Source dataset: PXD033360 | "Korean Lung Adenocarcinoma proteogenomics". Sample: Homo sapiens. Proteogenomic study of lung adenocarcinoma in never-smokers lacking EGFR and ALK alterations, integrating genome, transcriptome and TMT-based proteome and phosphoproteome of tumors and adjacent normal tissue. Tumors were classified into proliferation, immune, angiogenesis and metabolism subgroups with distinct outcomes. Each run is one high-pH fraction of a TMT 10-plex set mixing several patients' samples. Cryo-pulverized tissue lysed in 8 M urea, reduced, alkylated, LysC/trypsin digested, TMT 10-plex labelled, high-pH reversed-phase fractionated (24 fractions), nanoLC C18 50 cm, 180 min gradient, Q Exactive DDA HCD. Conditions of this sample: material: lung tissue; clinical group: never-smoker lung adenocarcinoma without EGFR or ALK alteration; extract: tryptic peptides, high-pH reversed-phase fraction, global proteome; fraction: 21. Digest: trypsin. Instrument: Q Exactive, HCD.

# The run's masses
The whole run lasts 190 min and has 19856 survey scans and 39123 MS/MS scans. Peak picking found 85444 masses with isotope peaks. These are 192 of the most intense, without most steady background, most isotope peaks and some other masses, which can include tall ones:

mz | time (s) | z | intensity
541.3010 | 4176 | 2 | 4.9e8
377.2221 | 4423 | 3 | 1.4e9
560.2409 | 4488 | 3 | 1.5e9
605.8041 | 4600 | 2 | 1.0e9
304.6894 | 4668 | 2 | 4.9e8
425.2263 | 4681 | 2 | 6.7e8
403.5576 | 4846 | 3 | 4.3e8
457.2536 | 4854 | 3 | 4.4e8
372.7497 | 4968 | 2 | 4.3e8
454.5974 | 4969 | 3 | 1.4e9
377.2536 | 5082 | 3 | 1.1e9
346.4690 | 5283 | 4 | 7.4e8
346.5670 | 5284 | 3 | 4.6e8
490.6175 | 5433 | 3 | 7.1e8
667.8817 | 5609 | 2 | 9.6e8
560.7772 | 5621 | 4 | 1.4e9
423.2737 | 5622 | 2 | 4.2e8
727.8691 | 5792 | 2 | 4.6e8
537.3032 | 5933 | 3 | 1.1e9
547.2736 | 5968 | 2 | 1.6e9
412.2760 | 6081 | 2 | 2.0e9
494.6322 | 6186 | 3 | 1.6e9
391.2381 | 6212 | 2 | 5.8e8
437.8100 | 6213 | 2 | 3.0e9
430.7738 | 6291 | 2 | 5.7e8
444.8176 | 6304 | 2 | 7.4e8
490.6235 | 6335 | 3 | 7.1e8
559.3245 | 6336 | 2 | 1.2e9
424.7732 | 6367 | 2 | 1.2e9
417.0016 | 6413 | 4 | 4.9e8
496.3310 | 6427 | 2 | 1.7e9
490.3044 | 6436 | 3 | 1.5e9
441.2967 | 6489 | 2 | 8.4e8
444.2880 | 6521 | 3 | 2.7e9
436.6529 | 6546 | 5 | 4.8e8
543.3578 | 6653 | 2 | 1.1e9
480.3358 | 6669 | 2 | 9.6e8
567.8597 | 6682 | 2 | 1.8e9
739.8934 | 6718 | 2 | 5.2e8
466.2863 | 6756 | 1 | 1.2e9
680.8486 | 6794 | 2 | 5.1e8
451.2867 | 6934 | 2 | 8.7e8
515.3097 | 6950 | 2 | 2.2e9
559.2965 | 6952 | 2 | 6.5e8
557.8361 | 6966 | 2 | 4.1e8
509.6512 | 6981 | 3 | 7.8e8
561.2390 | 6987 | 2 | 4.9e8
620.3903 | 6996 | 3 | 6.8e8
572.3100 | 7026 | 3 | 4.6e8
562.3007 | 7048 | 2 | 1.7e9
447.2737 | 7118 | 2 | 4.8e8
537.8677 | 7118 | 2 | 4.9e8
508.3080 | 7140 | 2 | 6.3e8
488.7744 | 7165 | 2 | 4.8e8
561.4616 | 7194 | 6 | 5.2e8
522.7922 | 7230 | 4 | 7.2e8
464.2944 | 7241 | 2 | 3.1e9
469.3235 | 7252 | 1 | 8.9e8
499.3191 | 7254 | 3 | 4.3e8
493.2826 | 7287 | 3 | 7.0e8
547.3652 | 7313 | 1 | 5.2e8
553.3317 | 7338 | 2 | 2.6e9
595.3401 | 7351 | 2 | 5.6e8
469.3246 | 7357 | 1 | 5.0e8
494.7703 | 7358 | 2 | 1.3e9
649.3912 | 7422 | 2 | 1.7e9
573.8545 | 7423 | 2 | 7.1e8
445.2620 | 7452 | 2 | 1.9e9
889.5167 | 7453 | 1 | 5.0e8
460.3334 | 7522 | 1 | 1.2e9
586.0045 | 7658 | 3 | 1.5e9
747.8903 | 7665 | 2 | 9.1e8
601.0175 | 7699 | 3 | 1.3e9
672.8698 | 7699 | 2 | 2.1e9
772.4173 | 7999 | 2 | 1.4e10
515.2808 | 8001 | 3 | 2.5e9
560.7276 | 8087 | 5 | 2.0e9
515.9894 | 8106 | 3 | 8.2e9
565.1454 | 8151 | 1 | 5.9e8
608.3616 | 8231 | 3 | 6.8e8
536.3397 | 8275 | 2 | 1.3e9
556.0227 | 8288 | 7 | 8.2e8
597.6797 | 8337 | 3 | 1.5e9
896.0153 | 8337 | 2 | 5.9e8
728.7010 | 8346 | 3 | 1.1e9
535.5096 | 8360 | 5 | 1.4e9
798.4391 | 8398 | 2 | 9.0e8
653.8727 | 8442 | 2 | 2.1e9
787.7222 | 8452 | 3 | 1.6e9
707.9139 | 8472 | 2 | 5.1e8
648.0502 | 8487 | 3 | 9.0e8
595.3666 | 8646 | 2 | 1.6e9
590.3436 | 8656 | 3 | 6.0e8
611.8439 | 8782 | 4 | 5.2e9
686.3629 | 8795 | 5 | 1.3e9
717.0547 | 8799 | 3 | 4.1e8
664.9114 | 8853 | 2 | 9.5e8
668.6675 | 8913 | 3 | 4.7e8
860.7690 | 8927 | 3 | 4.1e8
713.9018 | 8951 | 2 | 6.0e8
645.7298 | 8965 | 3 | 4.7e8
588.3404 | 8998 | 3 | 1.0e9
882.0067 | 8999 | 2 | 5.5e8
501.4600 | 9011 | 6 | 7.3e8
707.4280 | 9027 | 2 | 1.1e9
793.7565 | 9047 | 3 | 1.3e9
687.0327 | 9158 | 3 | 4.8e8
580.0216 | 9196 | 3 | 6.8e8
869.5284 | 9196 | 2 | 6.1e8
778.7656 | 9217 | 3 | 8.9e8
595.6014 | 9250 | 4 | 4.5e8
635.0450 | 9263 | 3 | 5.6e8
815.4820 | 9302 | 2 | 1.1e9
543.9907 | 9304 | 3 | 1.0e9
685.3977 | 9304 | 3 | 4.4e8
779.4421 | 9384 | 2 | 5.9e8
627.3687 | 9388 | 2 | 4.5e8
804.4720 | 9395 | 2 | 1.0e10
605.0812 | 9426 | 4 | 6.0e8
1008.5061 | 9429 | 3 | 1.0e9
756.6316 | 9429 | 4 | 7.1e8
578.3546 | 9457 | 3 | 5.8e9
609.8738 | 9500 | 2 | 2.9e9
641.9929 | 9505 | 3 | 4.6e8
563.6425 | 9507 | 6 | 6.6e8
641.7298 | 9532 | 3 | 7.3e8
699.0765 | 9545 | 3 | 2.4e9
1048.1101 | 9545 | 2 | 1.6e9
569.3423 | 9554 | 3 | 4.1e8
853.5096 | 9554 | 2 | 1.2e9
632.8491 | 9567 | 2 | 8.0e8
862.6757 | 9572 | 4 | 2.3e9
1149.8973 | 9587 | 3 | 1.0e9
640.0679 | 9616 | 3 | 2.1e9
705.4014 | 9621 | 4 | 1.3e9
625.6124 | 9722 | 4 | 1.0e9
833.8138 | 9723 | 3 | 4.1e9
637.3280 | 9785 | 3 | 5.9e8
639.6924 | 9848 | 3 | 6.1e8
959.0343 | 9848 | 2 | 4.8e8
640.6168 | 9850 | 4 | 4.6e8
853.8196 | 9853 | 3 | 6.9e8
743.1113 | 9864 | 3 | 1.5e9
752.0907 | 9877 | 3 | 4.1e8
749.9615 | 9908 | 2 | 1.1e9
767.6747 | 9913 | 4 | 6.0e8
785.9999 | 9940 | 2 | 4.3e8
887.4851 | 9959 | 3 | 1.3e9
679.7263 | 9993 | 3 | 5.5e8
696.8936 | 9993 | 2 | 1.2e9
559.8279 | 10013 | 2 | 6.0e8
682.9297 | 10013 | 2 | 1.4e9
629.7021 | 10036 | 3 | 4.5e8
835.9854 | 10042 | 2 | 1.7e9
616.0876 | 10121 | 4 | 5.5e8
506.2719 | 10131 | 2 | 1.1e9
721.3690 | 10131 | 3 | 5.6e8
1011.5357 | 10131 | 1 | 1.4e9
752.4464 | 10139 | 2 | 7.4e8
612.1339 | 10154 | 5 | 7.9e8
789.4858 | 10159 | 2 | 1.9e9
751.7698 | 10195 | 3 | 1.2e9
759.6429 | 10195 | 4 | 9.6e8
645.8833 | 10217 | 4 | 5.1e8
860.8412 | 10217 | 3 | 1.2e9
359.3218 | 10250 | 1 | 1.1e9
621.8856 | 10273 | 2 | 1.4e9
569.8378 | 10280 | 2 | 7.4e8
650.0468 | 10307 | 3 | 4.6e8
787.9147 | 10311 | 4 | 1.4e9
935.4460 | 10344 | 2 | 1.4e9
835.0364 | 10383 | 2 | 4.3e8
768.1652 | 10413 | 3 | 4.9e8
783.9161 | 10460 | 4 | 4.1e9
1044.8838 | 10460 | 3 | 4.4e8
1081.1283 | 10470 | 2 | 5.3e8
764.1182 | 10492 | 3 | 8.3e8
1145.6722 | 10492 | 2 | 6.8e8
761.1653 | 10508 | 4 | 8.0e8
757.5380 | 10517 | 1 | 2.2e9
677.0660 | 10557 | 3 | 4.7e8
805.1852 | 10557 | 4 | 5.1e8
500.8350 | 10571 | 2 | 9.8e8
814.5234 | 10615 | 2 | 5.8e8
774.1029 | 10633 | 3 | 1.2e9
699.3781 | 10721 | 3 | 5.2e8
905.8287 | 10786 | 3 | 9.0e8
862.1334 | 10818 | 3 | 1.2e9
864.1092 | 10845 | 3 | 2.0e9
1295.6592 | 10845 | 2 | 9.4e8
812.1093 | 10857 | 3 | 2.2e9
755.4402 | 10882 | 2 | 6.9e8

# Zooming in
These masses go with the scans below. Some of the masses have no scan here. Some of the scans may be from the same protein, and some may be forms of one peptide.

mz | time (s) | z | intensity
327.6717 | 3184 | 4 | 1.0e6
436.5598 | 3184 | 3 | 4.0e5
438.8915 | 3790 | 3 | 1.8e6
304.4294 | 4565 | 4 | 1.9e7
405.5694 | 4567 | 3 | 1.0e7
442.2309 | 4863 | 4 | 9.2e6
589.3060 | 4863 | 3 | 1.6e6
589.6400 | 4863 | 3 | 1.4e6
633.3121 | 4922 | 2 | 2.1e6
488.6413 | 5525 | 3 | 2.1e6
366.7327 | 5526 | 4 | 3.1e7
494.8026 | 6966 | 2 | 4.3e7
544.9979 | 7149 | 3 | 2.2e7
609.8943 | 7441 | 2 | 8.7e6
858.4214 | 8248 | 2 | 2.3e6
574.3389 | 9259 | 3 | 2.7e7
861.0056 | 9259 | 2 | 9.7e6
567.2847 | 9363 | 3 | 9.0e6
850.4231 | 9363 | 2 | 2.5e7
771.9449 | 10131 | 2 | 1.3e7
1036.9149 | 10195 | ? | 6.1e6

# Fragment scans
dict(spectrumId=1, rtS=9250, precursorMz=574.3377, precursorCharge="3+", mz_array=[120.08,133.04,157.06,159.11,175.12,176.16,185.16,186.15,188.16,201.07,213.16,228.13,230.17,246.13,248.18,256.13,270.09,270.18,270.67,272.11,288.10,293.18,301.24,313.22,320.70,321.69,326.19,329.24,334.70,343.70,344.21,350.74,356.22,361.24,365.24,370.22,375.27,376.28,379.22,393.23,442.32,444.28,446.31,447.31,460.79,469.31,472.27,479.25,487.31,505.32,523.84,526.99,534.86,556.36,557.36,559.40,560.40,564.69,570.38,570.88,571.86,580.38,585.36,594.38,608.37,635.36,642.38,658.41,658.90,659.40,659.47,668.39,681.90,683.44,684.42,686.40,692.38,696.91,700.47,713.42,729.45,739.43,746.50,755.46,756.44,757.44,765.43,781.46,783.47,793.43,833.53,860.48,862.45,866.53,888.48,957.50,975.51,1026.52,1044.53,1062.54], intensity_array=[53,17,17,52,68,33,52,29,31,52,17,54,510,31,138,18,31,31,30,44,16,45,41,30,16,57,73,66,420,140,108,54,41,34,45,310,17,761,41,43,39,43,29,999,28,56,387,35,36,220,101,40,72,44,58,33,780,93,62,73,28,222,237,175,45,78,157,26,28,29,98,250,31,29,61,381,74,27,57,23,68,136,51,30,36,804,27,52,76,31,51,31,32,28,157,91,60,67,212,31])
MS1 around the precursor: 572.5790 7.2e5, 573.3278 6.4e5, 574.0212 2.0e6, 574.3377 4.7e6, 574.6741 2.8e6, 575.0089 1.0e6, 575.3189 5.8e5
Peak identities:
185.16	internal VL-CO
213.16	internal VL
230.17	whole tag
344.21	b1+
365.24	y5-NH3++
376.28	y1+
444.28	a2+
447.31	y2+
472.27	b2+
557.36	a3+
560.40	y3+
585.36	b3+
658.41	a4+
659.47	y4+
668.39	b4-H2O+
686.40	b4+
729.45	a5+
739.43	b5-H2O+
746.50	y5+
757.44	b5+
833.53	y6+
860.48	a6+
888.48	b6+
957.50	b7-H2O+
975.51	b7+
1044.53	b8-H2O+
1062.54	b8+
Proposed sequence: (tmt)-NQLTAMSSVLAK(tmt), probability 0.99
Protein: Eukaryotic translation initiation factor 3 subunit A (EIF3A, Q14152)

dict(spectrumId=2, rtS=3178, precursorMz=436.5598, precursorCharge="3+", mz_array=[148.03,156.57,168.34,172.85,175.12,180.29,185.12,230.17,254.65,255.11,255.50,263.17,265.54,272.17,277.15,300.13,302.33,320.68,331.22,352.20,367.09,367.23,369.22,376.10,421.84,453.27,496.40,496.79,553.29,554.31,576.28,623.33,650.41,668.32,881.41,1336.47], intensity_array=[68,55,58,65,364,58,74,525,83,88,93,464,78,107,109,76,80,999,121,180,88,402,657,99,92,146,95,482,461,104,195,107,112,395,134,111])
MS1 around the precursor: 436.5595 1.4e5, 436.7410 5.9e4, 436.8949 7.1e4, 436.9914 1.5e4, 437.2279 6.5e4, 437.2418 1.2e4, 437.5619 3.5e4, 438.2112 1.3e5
Peak identities:
175.12	y1+
185.12	y3++
230.17	whole tag
254.65	y4-NH3++
263.17	y4++
272.17	y2+
277.15	b3++
320.68	y5++
352.20	y3-NH3+
367.23	b1+
369.22	y3+
553.29	b3+
623.33	y5-NH3+
668.32	b4+
Proposed sequence: (tmt)-HADDDRPPR, probability 0.99
Protein: Eukaryotic translation initiation factor 3 subunit A (EIF3A, Q14152)

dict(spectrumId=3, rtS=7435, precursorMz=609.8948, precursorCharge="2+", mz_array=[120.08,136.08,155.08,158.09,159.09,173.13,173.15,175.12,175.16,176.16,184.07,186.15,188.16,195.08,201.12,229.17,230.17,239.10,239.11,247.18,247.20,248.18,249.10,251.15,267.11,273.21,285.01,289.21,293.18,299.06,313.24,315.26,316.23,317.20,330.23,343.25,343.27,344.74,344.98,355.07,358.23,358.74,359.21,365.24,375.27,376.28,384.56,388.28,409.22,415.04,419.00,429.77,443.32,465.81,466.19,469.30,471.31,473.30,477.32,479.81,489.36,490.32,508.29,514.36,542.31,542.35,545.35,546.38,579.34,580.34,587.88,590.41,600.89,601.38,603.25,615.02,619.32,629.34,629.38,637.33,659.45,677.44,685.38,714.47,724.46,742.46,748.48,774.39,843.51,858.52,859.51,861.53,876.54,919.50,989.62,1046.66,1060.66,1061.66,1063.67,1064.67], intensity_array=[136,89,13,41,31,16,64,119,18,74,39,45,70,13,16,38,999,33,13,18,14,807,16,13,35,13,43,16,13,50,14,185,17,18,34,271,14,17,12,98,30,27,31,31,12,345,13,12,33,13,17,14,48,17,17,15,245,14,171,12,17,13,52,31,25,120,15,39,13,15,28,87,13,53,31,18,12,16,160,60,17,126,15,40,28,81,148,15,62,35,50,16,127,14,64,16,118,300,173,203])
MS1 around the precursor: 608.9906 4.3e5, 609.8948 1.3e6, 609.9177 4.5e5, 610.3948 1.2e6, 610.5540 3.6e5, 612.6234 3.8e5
Peak identities:
230.17	whole tag
315.26	a1+
343.25	b1+
376.28	y1+
429.77	y6-H2O++
443.32	a2+
471.31	b2+
477.32	y2+
514.36	a3+
542.35	b3+
590.41	y3+
600.89	p-H2O++
601.38	p-NH3++
629.38	b4+
677.44	y4+
714.47	a5+
724.46	b5-H2O+
742.46	b5+
748.48	y5+
843.51	b6+
858.52	y6-H2O+
859.51	y6-NH3+
876.54	y6+
Proposed sequence: (tmt)-LQASLTK(tmt), probability 0.99
Protein: Protein CASP (CUX1, Q13948)

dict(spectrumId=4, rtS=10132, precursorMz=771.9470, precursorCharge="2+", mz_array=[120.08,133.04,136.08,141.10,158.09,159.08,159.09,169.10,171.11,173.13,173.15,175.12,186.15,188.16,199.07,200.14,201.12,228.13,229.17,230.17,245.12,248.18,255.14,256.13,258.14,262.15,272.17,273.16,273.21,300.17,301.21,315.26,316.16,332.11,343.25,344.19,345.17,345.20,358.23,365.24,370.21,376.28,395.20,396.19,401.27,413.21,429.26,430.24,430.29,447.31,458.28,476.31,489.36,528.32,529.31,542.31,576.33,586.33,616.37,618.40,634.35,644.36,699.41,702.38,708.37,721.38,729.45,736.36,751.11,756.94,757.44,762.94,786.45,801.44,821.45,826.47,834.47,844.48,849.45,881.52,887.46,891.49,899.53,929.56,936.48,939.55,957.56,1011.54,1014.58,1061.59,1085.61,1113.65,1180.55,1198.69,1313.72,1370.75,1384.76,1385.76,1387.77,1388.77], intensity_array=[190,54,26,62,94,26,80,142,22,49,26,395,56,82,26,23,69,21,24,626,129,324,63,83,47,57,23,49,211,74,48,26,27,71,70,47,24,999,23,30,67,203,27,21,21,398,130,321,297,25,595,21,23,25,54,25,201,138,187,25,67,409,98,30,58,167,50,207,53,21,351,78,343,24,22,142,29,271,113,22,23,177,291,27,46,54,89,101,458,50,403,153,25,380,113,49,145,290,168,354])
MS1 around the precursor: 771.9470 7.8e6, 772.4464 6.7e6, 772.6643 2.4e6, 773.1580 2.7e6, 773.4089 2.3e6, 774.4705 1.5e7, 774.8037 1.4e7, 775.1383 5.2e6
Peak identities:
141.10	internal PA-CO
158.09	y1-NH3+
159.08	internal AS
159.09	Imm-W
169.10	internal PA
171.11	internal LG
173.13	internal LS-CO
175.12	y1+
201.12	internal LS
230.17	whole tag
245.12	y2-NH3+
256.13	internal PAS
258.14	internal SLG
262.15	y2+
272.17	internal IW-CO
300.17	internal IW
316.16	y3-NH3+
345.20	b1+
413.21	y4-NH3+
430.24	y4+
430.29	a2+
458.28	b2+
529.31	y5+
586.33	y6+
616.37	a3+
644.36	b3+
699.41	y7+
729.45	a4+
757.44	b4+
762.94	p-H2O++
786.45	y8+
826.47	b5-H2O+
844.48	b5+
881.52	y9-H2O+
899.53	y9+
929.56	a6+
939.55	b6-H2O+
957.56	b6+
1014.58	b7+
1085.61	y10+
1113.65	b8+
1198.69	y11+
Proposed sequence: (tmt)-DIWLSLGVPASR, probability 0.99
Protein: Alanine--tRNA ligase, mitochondrial (AARS2, Q5JTZ9)

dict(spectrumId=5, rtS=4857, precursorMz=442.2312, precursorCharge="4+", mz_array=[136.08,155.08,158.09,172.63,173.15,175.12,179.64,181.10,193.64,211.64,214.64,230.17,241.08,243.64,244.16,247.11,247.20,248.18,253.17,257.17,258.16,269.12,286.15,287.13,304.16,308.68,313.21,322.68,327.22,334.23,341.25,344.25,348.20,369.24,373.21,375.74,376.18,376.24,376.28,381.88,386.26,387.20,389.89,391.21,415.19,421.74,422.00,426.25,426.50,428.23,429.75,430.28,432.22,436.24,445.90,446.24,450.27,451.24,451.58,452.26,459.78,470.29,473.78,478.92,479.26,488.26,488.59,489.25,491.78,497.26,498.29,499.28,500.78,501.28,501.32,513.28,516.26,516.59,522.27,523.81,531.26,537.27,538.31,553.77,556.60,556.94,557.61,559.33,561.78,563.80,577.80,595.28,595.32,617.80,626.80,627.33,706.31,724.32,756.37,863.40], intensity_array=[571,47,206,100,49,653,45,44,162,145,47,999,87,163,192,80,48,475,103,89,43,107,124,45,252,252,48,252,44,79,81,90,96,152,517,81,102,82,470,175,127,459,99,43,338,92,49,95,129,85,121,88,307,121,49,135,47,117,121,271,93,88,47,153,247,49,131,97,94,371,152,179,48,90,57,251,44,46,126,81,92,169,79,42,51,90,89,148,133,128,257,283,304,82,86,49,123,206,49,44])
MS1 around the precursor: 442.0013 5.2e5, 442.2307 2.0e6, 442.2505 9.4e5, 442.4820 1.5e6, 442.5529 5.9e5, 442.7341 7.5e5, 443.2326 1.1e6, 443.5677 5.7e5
Peak identities:
136.08	Imm-Y
158.09	y1-NH3+
175.12	y1+
193.64	b1++
230.17	whole tag
258.16	b2++
286.15	y2-H2O+
287.13	y2-NH3+
304.16	y2+
322.68	b3++
348.20	b6+++
387.20	b4++
391.21	b7+++
415.19	y3-NH3+
432.22	y3+
488.26	b9+++
497.26	y7++
498.29	b2-NH3+
513.28	b6-NH3++
531.26	b10+++
561.78	y8++
577.80	b7-NH3++
595.28	y4+
627.33	b3-NH3+
706.31	y5-H2O+
724.32	y5+
756.37	b4-NH3+
863.40	y6-NH3+
Proposed sequence: (tmt)-REEELREYQER, probability 0.99
Protein: Eukaryotic translation initiation factor 3 subunit A (EIF3A, Q14152)

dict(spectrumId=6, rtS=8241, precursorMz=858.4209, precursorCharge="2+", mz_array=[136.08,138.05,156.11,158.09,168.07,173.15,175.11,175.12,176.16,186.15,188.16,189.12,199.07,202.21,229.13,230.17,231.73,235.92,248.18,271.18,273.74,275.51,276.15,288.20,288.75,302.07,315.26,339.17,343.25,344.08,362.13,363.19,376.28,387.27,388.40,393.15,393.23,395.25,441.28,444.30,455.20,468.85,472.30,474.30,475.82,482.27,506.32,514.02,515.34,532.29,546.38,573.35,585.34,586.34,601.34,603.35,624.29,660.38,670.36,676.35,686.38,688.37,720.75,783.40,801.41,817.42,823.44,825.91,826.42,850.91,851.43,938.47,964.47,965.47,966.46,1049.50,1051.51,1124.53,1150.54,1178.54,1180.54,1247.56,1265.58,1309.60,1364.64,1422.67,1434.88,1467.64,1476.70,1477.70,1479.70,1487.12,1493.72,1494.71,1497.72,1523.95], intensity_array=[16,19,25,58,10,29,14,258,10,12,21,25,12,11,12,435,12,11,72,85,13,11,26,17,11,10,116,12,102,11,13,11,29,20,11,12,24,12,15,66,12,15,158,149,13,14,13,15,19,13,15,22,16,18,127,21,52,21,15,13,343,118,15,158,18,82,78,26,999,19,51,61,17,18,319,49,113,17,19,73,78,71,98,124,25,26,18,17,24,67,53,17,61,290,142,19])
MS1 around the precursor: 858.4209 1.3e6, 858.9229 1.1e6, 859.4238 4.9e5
Peak identities:
136.08	Imm-Y
158.09	y1-NH3+
175.12	y1+
230.17	whole tag
271.18	y2-NH3+
288.20	y2+
315.26	a1+
343.25	b1+
387.27	y3+
444.30	a2+
472.30	b2+
474.30	y4+
573.35	a3+
585.34	y5-H2O+
601.34	b3+
603.35	y5+
660.38	a4+
670.36	b4-H2O+
686.38	y6-CH4SO+
688.37	b4+
801.41	y7-CH4SO+
823.44	a5+
826.42	p-CH4SO++
851.43	b5+
938.47	a6+
964.47	y8-CH4SO+
966.46	b6+
1049.50	b7-CH4SO+
1051.51	y9-CH4SO+
1178.54	b8-CH4SO+
1180.54	y10-CH4SO+
1265.58	b9-CH4SO+
1309.60	y11-CH4SO+
1364.64	b10-CH4SO+
Proposed sequence: (tmt)-LEESYDM(ox)ESVLR, probability 0.99
Protein: Serpin B6 (SERPINB6, P35237)

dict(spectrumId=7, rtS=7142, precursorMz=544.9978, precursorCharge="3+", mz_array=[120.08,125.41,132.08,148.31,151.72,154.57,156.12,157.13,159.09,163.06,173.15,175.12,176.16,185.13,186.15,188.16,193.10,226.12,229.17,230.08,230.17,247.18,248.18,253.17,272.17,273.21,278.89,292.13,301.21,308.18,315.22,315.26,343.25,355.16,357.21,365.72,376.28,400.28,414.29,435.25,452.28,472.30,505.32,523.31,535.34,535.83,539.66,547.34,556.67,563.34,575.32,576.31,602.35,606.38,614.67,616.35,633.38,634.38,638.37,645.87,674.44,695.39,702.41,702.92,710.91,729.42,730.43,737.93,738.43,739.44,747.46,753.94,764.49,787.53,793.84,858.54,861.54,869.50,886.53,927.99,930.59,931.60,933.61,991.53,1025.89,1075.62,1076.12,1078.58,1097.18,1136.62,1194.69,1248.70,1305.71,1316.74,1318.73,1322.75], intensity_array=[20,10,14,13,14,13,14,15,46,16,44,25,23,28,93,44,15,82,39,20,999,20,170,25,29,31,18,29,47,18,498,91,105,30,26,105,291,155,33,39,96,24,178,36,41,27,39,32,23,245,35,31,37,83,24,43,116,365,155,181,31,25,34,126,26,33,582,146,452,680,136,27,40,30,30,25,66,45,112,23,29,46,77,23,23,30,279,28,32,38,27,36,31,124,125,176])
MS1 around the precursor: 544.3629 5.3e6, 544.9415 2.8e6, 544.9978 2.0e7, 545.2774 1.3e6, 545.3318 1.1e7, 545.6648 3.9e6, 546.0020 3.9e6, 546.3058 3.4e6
Peak identities:
230.17	whole tag
253.17	y2++
292.13	internal GYA
308.18	y3-H2O++
315.26	a1+
343.25	b1+
355.16	internal PQE
357.21	y4-NH3++
365.72	y4++
376.28	y1+
400.28	b2+
435.25	y5-NH3++
452.28	b6++
505.32	y2+
535.34	a3+
535.83	y7++
563.34	b3+
606.38	a4+
616.35	y3-NH3+
633.38	y3+
634.38	b4+
645.87	y9++
730.43	y4+
747.46	b5+
869.50	y5-NH3+
886.53	y5+
Proposed sequence: (tmt)-LGYALRPQEK(tmt), probability 0.99
Protein: L-amino-acid oxidase (IL4I1, Q96RQ9)

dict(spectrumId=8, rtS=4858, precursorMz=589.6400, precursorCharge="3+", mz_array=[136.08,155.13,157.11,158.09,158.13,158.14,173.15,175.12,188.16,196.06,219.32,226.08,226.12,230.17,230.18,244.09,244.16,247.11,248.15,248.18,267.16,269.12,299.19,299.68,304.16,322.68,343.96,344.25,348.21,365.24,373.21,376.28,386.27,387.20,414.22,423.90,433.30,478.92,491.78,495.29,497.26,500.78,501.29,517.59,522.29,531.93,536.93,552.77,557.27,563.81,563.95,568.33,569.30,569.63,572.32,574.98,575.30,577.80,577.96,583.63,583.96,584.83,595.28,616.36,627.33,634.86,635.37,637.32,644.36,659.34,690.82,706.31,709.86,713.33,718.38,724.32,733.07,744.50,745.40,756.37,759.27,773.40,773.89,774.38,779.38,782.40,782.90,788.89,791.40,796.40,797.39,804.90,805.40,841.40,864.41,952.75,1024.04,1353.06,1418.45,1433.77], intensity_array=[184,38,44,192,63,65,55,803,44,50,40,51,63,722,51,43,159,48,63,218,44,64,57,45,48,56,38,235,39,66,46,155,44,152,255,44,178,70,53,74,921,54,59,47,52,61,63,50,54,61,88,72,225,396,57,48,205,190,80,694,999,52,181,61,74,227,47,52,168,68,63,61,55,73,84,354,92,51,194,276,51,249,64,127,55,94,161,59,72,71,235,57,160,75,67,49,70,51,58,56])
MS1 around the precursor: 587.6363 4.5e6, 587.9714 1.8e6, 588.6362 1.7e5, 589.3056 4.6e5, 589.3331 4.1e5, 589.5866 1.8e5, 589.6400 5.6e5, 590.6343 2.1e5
Peak identities:
136.08	Imm-Y
157.11	y1-H2O+
158.09	y1-NH3+
175.12	y1+
230.17	whole tag
304.16	y2+
322.68	b3++
386.27	b1+
387.20	b4++
497.26	y7++
552.77	y8-H2O++
577.80	b7-NH3++
583.63	p-NH3+++
583.96	p-NH3+++ isotope
595.28	y4+
616.36	a3+
627.33	b3-NH3+
644.36	b3+
659.34	b8-NH3++
690.82	y10++
706.31	y5-H2O+
724.32	y5+
745.40	a4+
756.37	b4-NH3+
773.40	b4+
796.40	b10++
Proposed sequence: (tmt)-REEELREYQER via the M+1 peak, probability 0.99
Protein: Eukaryotic translation initiation factor 3 subunit A (EIF3A, Q14152)

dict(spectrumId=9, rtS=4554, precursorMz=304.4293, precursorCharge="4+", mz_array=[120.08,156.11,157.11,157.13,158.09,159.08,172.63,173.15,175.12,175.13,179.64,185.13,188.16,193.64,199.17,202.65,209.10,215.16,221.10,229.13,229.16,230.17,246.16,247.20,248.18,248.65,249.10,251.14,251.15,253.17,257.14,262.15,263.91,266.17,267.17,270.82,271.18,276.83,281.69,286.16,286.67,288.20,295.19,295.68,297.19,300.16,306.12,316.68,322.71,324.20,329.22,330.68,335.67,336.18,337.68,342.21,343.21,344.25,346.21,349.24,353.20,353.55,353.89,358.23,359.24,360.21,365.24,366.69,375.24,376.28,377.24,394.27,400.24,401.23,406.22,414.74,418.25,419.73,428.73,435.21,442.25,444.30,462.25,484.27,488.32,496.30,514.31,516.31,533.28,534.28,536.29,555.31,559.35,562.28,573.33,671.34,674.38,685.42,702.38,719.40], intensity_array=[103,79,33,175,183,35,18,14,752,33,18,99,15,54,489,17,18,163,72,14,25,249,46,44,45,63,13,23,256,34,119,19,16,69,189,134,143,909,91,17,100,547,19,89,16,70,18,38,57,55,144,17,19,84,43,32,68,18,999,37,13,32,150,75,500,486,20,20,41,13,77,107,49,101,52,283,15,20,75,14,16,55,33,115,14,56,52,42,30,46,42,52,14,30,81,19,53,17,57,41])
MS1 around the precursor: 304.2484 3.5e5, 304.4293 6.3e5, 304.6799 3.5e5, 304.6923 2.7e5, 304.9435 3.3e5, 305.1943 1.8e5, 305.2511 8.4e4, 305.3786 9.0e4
Peak identities:
120.08	Imm-F
157.11	y1-H2O+
158.09	y1-NH3+
175.12	y1+
230.17	whole tag
248.65	y4++
267.17	b2++
271.18	y2-NH3+
286.16	b5+++
288.20	y2+
295.68	b3++
342.21	y3-NH3+
349.24	a1+
359.24	y3+
360.21	b4++
377.24	b1+
419.73	y7++
428.73	b5++
496.30	y4+
516.31	b2-NH3+
573.33	b3-NH3+
702.38	b4-NH3+
719.40	b4+
Proposed sequence: (tmt)-FRGEHALR, probability 0.99
Protein: NADH dehydrogenase [ubiquinone] iron-sulfur protein 8, mitochondrial (NDUFS8, O00217)

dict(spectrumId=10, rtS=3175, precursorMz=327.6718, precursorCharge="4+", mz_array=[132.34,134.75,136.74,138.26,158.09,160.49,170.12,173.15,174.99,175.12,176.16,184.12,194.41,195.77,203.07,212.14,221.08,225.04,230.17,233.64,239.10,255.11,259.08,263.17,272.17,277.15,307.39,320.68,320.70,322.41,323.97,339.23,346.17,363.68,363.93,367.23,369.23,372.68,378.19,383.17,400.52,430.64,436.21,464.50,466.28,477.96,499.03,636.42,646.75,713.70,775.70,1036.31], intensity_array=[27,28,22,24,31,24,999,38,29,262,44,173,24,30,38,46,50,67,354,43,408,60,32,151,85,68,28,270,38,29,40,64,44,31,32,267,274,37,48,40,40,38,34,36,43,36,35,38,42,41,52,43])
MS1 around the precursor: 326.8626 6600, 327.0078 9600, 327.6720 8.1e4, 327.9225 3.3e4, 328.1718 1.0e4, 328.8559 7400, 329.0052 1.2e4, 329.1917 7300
Same neutral mass as scan 2, at another charge and at about the same time. The peaks in common include scan 2's b1+, b3++, y1+, y2+, y3+, y4++ and y5++.
Peak identities:
158.09	y1-NH3+
175.12	y1+
184.12	b1++
230.17	whole tag
263.17	y4++
272.17	y2+
277.15	b3++
320.68	y5++
339.23	a1+
346.17	b7+++
367.23	b1+
369.23	y3+
378.19	y6++
383.17	b5-H2O++
Proposed sequence: (tmt)-HADDDRPPR, probability 0.99
Protein: Eukaryotic translation initiation factor 3 subunit A (EIF3A, Q14152)

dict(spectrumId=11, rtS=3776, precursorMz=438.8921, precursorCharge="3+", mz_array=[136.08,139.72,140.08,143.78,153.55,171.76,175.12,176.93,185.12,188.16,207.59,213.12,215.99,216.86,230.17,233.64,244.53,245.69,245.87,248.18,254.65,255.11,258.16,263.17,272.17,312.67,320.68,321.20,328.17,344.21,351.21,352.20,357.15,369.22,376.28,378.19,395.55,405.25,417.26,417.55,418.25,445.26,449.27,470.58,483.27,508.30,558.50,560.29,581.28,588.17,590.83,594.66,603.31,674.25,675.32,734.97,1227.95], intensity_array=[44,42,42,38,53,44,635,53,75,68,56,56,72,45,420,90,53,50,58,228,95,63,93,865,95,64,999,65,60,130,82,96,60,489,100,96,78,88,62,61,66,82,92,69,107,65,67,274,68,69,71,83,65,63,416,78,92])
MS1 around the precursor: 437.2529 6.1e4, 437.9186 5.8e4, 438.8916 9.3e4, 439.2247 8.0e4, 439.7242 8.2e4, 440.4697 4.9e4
Peak identities:
175.12	y1+
185.12	y3++
230.17	whole tag
254.65	y4-NH3++
263.17	y4++
272.17	y2+
320.68	y5++
344.21	b1+
351.21	y3-H2O+
352.20	y3-NH3+
369.22	y3+
378.19	y6++
417.26	a2+
445.26	b2+
508.30	y4-NH3+
560.29	b3+
675.32	b4+
Proposed sequence: (tmt)-NTDDDRPPR, probability 0.99
Protein: Eukaryotic translation initiation factor 3 subunit A (EIF3A, Q14152)

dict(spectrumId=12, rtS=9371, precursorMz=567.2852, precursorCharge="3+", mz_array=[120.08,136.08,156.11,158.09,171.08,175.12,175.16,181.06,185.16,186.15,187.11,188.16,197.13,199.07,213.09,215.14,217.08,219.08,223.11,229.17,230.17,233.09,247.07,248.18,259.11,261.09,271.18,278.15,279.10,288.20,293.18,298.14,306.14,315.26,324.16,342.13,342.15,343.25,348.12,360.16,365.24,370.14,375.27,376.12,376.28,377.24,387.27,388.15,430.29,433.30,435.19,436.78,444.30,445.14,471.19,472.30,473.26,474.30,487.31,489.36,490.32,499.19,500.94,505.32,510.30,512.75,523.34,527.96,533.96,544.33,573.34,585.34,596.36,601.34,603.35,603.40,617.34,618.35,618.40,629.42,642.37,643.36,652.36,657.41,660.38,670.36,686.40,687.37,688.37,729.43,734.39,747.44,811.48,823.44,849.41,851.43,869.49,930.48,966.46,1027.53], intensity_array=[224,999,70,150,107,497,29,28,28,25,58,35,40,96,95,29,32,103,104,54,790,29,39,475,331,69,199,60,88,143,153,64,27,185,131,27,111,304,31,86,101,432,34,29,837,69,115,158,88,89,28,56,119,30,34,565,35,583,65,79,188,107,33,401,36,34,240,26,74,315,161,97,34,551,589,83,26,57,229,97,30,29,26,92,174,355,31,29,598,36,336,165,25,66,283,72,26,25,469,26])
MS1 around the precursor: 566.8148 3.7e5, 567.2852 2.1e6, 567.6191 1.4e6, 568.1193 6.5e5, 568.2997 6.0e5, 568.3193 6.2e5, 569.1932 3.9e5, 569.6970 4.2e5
Compared with scan 6, the neutral mass is about 15.99 Da lighter. Recurring here: scan 6's b4+, b5+, b6+, y1+, y2+, y3+, y4+ and y5+.
Peak identities:
136.08	Imm-Y
158.09	y1-NH3+
175.12	y1+
187.11	internal SV
199.07	internal ES-H2O
217.08	internal ES
219.08	internal DM-CO
230.17	whole tag
233.09	internal ME-CO
247.07	internal DM
261.09	internal ME
271.18	y2-NH3+
279.10	internal YD
288.20	y2+
315.26	a1+
343.25	b1+
348.12	internal MES
376.12	internal DME
387.27	y3+
444.30	a2+
472.30	b2+
474.30	y4+
573.34	a3+
585.34	y5-H2O+
601.34	b3+
603.35	y5+
660.38	a4+
670.36	b4-H2O+
688.37	b4+
734.39	y6+
823.44	a5+
849.41	y7+
851.43	b5+
966.46	b6+
Proposed sequence: (tmt)-LEESYDMESVLR, probability 0.99
Protein: Serpin B6 (SERPINB6, P35237)

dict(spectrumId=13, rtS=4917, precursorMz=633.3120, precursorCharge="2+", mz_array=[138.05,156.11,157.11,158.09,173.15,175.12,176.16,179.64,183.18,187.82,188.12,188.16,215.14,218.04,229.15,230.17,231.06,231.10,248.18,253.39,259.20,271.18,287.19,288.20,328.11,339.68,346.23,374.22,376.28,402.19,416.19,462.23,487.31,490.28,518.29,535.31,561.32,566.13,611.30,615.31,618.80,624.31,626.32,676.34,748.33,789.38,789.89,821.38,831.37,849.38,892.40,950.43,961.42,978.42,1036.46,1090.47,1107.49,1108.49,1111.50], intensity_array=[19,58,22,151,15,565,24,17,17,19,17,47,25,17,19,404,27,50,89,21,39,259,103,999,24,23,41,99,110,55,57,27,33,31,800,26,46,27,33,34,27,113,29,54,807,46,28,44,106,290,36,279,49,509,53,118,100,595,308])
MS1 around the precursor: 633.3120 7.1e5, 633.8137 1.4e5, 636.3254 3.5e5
Peak identities:
157.11	y1-H2O+
158.09	y1-NH3+
175.12	y1+
230.17	whole tag
231.06	internal DD
231.10	internal TE
259.20	a1+
271.18	y2-NH3+
287.19	b1+
288.20	y2+
346.23	a2+
374.22	b2+
518.29	y4+
615.31	y5-H2O+
624.31	p-H2O++
748.33	b6+
821.38	a7+
831.37	b7-H2O+
849.38	b7+
892.40	y8+
950.43	a8+
961.42	y9-H2O+
978.42	b8+
Proposed sequence: (tmt)-GSGSDDTELR, probability 0.98
Protein: Protein CASP (CUX1, Q13948)

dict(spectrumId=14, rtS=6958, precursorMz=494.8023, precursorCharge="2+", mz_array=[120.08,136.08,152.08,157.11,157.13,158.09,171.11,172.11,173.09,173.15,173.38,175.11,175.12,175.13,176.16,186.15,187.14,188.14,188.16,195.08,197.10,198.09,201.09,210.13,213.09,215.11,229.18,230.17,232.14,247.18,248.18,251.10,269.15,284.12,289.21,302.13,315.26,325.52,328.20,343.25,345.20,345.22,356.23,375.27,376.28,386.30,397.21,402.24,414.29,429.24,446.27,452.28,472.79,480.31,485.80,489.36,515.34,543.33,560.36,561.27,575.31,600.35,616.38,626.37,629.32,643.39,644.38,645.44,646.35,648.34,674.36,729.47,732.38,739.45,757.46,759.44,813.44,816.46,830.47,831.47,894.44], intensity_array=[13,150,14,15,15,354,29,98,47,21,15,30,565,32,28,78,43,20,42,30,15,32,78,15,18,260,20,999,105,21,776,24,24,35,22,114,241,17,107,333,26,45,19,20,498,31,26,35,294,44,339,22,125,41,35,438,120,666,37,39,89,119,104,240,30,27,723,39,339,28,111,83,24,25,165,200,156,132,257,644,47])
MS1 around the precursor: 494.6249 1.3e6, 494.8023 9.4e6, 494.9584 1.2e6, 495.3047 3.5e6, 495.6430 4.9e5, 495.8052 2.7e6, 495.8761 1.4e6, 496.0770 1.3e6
Peak identities:
157.11	y1-H2O+
158.09	y1-NH3+
171.11	internal LG
173.09	internal AE-CO
175.12	y1+
201.09	internal AE
215.11	y2-NH3+
230.17	whole tag
232.14	y2+
284.12	internal AET-H2O
302.13	internal AET
315.26	a1+
328.20	y3-NH3+
343.25	b1+
345.22	y3+
386.30	a2+
414.29	b2+
429.24	y4-NH3+
446.27	y4+
485.80	p-H2O++
515.34	a3+
543.33	b3+
575.31	y5+
616.38	a4+
626.37	b4-H2O+
629.32	y6-NH3+
644.38	b4+
646.35	y6+
729.47	a5+
739.45	b5-H2O+
757.46	b5+
Proposed sequence: (tmt)-LAETLGR, probability 0.99
Protein: LIM and senescent cell antigen-like-containing domain protein 1 (LIMS1, P48059)

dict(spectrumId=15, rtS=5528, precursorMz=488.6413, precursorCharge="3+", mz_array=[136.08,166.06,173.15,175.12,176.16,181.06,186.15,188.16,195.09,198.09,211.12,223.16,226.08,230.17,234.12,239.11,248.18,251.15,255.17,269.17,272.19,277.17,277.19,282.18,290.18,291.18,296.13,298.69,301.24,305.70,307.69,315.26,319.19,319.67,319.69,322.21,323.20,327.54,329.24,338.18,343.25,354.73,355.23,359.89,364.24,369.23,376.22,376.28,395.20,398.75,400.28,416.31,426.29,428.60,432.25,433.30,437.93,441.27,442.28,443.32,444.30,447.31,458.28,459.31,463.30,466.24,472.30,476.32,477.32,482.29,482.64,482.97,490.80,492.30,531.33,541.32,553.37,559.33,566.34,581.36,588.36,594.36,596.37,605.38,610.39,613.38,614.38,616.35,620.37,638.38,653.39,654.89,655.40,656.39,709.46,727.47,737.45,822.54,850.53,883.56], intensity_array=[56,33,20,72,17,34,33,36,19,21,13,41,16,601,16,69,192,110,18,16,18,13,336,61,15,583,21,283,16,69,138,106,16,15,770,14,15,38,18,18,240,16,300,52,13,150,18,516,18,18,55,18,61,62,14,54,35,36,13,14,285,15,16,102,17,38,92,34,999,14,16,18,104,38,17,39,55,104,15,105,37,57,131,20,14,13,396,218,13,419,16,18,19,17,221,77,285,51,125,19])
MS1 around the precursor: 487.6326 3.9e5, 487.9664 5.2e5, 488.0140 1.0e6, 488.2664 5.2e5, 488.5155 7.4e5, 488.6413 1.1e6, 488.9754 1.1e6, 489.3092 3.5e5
Peak identities:
195.09	internal HG
211.12	internal TH-CO
223.16	internal LH-CO
230.17	whole tag
239.11	internal TH
251.15	internal LH
282.18	b3-H2O++
291.18	b3++
296.13	internal THG
298.69	y3-H2O++
307.69	y3++
315.26	a1+
319.69	b4++
343.25	b1+
355.23	y4-H2O++
364.24	y4++
369.23	b5++
376.28	y1+
395.20	internal THGV
416.31	a2+
426.29	b2-H2O+
442.28	y6++
444.30	b2+
459.31	y2-H2O+
477.32	y2+
482.64	p-H2O+++
482.97	p-H2O+++ isotope
553.37	a3+
581.36	b3+
596.37	y3-H2O+
610.39	a4+
614.38	y3+
620.37	b4-H2O+
638.38	b4+
709.46	y4-H2O+
727.47	y4+
737.45	b5+
822.54	a6+
850.53	b6+
883.56	y6+
Proposed sequence: (tmt)-LTHGVLHTK(tmt), probability 0.99
Protein: 5'-3' exonuclease PLD3 (PLD3, Q8IV08)

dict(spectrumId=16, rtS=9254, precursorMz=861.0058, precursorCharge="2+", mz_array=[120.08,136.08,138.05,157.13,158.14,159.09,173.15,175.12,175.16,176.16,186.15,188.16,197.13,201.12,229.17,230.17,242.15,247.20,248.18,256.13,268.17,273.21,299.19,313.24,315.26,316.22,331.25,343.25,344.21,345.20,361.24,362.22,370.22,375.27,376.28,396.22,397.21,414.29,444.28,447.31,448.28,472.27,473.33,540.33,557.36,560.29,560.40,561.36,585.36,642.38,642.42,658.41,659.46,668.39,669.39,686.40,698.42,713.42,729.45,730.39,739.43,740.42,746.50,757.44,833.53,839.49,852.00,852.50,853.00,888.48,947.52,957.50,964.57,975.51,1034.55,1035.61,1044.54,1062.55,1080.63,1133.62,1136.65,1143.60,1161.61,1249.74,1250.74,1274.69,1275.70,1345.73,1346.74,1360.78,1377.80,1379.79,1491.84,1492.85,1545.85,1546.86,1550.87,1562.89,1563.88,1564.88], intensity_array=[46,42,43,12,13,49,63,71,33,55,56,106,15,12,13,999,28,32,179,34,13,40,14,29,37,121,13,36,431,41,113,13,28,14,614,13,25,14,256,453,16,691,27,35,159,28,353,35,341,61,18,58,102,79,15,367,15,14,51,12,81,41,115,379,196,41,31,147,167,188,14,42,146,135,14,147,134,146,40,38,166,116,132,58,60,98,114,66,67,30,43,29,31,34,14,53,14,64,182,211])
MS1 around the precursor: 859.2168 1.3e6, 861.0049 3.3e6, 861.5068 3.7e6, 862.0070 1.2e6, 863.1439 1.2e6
Same neutral mass as scan 1, in a different charge state and at about the same time. Shared peaks include scan 1's b7+, b8+, y1+, y2+, y3+, y4+, y5+ and y6+.
Peak identities:
230.17	whole tag
242.15	internal QL
316.22	a1+
344.21	b1+
376.28	y1+
444.28	a2+
447.31	y2+
472.27	b2+
557.36	a3+
560.40	y3+
585.36	b3+
658.41	a4+
659.46	y4+
668.39	b4-H2O+
686.40	b4+
729.45	a5+
739.43	b5-H2O+
746.50	y5+
757.44	b5+
833.53	y6+
852.00	p-H2O++
852.50	p-NH3++
853.00	p-NH3++ isotope
888.48	b6+
947.52	a7+
957.50	b7-H2O+
964.57	y7+
975.51	b7+
1034.55	a8+
1035.61	y8+
1044.54	b8-H2O+
1062.55	b8+
1133.62	a9+
1136.65	y9+
1143.60	b9-H2O+
1161.61	b9+
1249.74	y10+
1250.74	y10+ isotope
1274.69	b10+
1275.70	b10+ isotope
1345.73	b11+
1346.74	b11+ isotope
1360.78	y11-NH3+
1377.80	y11+
Proposed sequence: (tmt)-NQLTAMSSVLAK(tmt), probability 0.99
Protein: Eukaryotic translation initiation factor 3 subunit A (EIF3A, Q14152)

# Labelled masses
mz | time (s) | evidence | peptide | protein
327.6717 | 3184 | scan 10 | (tmt)-HADDDRPPR | EIF3A
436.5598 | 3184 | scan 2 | (tmt)-HADDDRPPR | EIF3A
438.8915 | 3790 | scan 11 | (tmt)-NTDDDRPPR | EIF3A
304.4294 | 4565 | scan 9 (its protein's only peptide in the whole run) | (tmt)-FRGEHALR | NDUFS8 (rests on one peptide)
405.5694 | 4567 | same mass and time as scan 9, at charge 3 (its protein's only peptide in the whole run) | (tmt)-FRGEHALR | NDUFS8 (rests on one peptide)
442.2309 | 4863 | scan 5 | (tmt)-REEELREYQER | EIF3A
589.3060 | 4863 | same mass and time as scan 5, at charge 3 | (tmt)-REEELREYQER | EIF3A
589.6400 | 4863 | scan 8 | (tmt)-REEELREYQER via the M+1 peak | EIF3A
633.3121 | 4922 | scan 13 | (tmt)-GSGSDDTELR | CUX1
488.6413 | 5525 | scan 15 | (tmt)-LTHGVLHTK(tmt) | PLD3
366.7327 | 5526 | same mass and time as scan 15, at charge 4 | (tmt)-LTHGVLHTK(tmt) | PLD3
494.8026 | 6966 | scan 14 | (tmt)-LAETLGR | LIMS1
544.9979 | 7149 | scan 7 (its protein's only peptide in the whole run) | (tmt)-LGYALRPQEK(tmt) | IL4I1 (rests on one peptide)
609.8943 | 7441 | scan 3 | (tmt)-LQASLTK(tmt) | CUX1
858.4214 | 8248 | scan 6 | (tmt)-LEESYDM(ox)ESVLR | SERPINB6
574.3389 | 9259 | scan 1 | (tmt)-NQLTAMSSVLAK(tmt) | EIF3A
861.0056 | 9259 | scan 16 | (tmt)-NQLTAMSSVLAK(tmt) | EIF3A
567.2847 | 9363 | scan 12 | (tmt)-LEESYDMESVLR | SERPINB6
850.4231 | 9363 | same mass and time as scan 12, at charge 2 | (tmt)-LEESYDMESVLR | SERPINB6
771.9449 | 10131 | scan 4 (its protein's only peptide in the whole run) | (tmt)-DIWLSLGVPASR | AARS2 (rests on one peptide)
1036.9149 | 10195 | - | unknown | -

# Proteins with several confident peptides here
- Scans 1, 2, 5, 8, 10, 11 and 16: 4 peptides of Eukaryotic translation initiation factor 3 subunit A (EIF3A, Q14152). These scans cover residues 521-532, 837-847, 991-999 and 1011-1019 of its 1382 residues.
- Scans 3 and 13: 2 peptides of Protein CASP (CUX1, Q13948). These scans cover residues 320-326 and 561-570 of its 678 residues.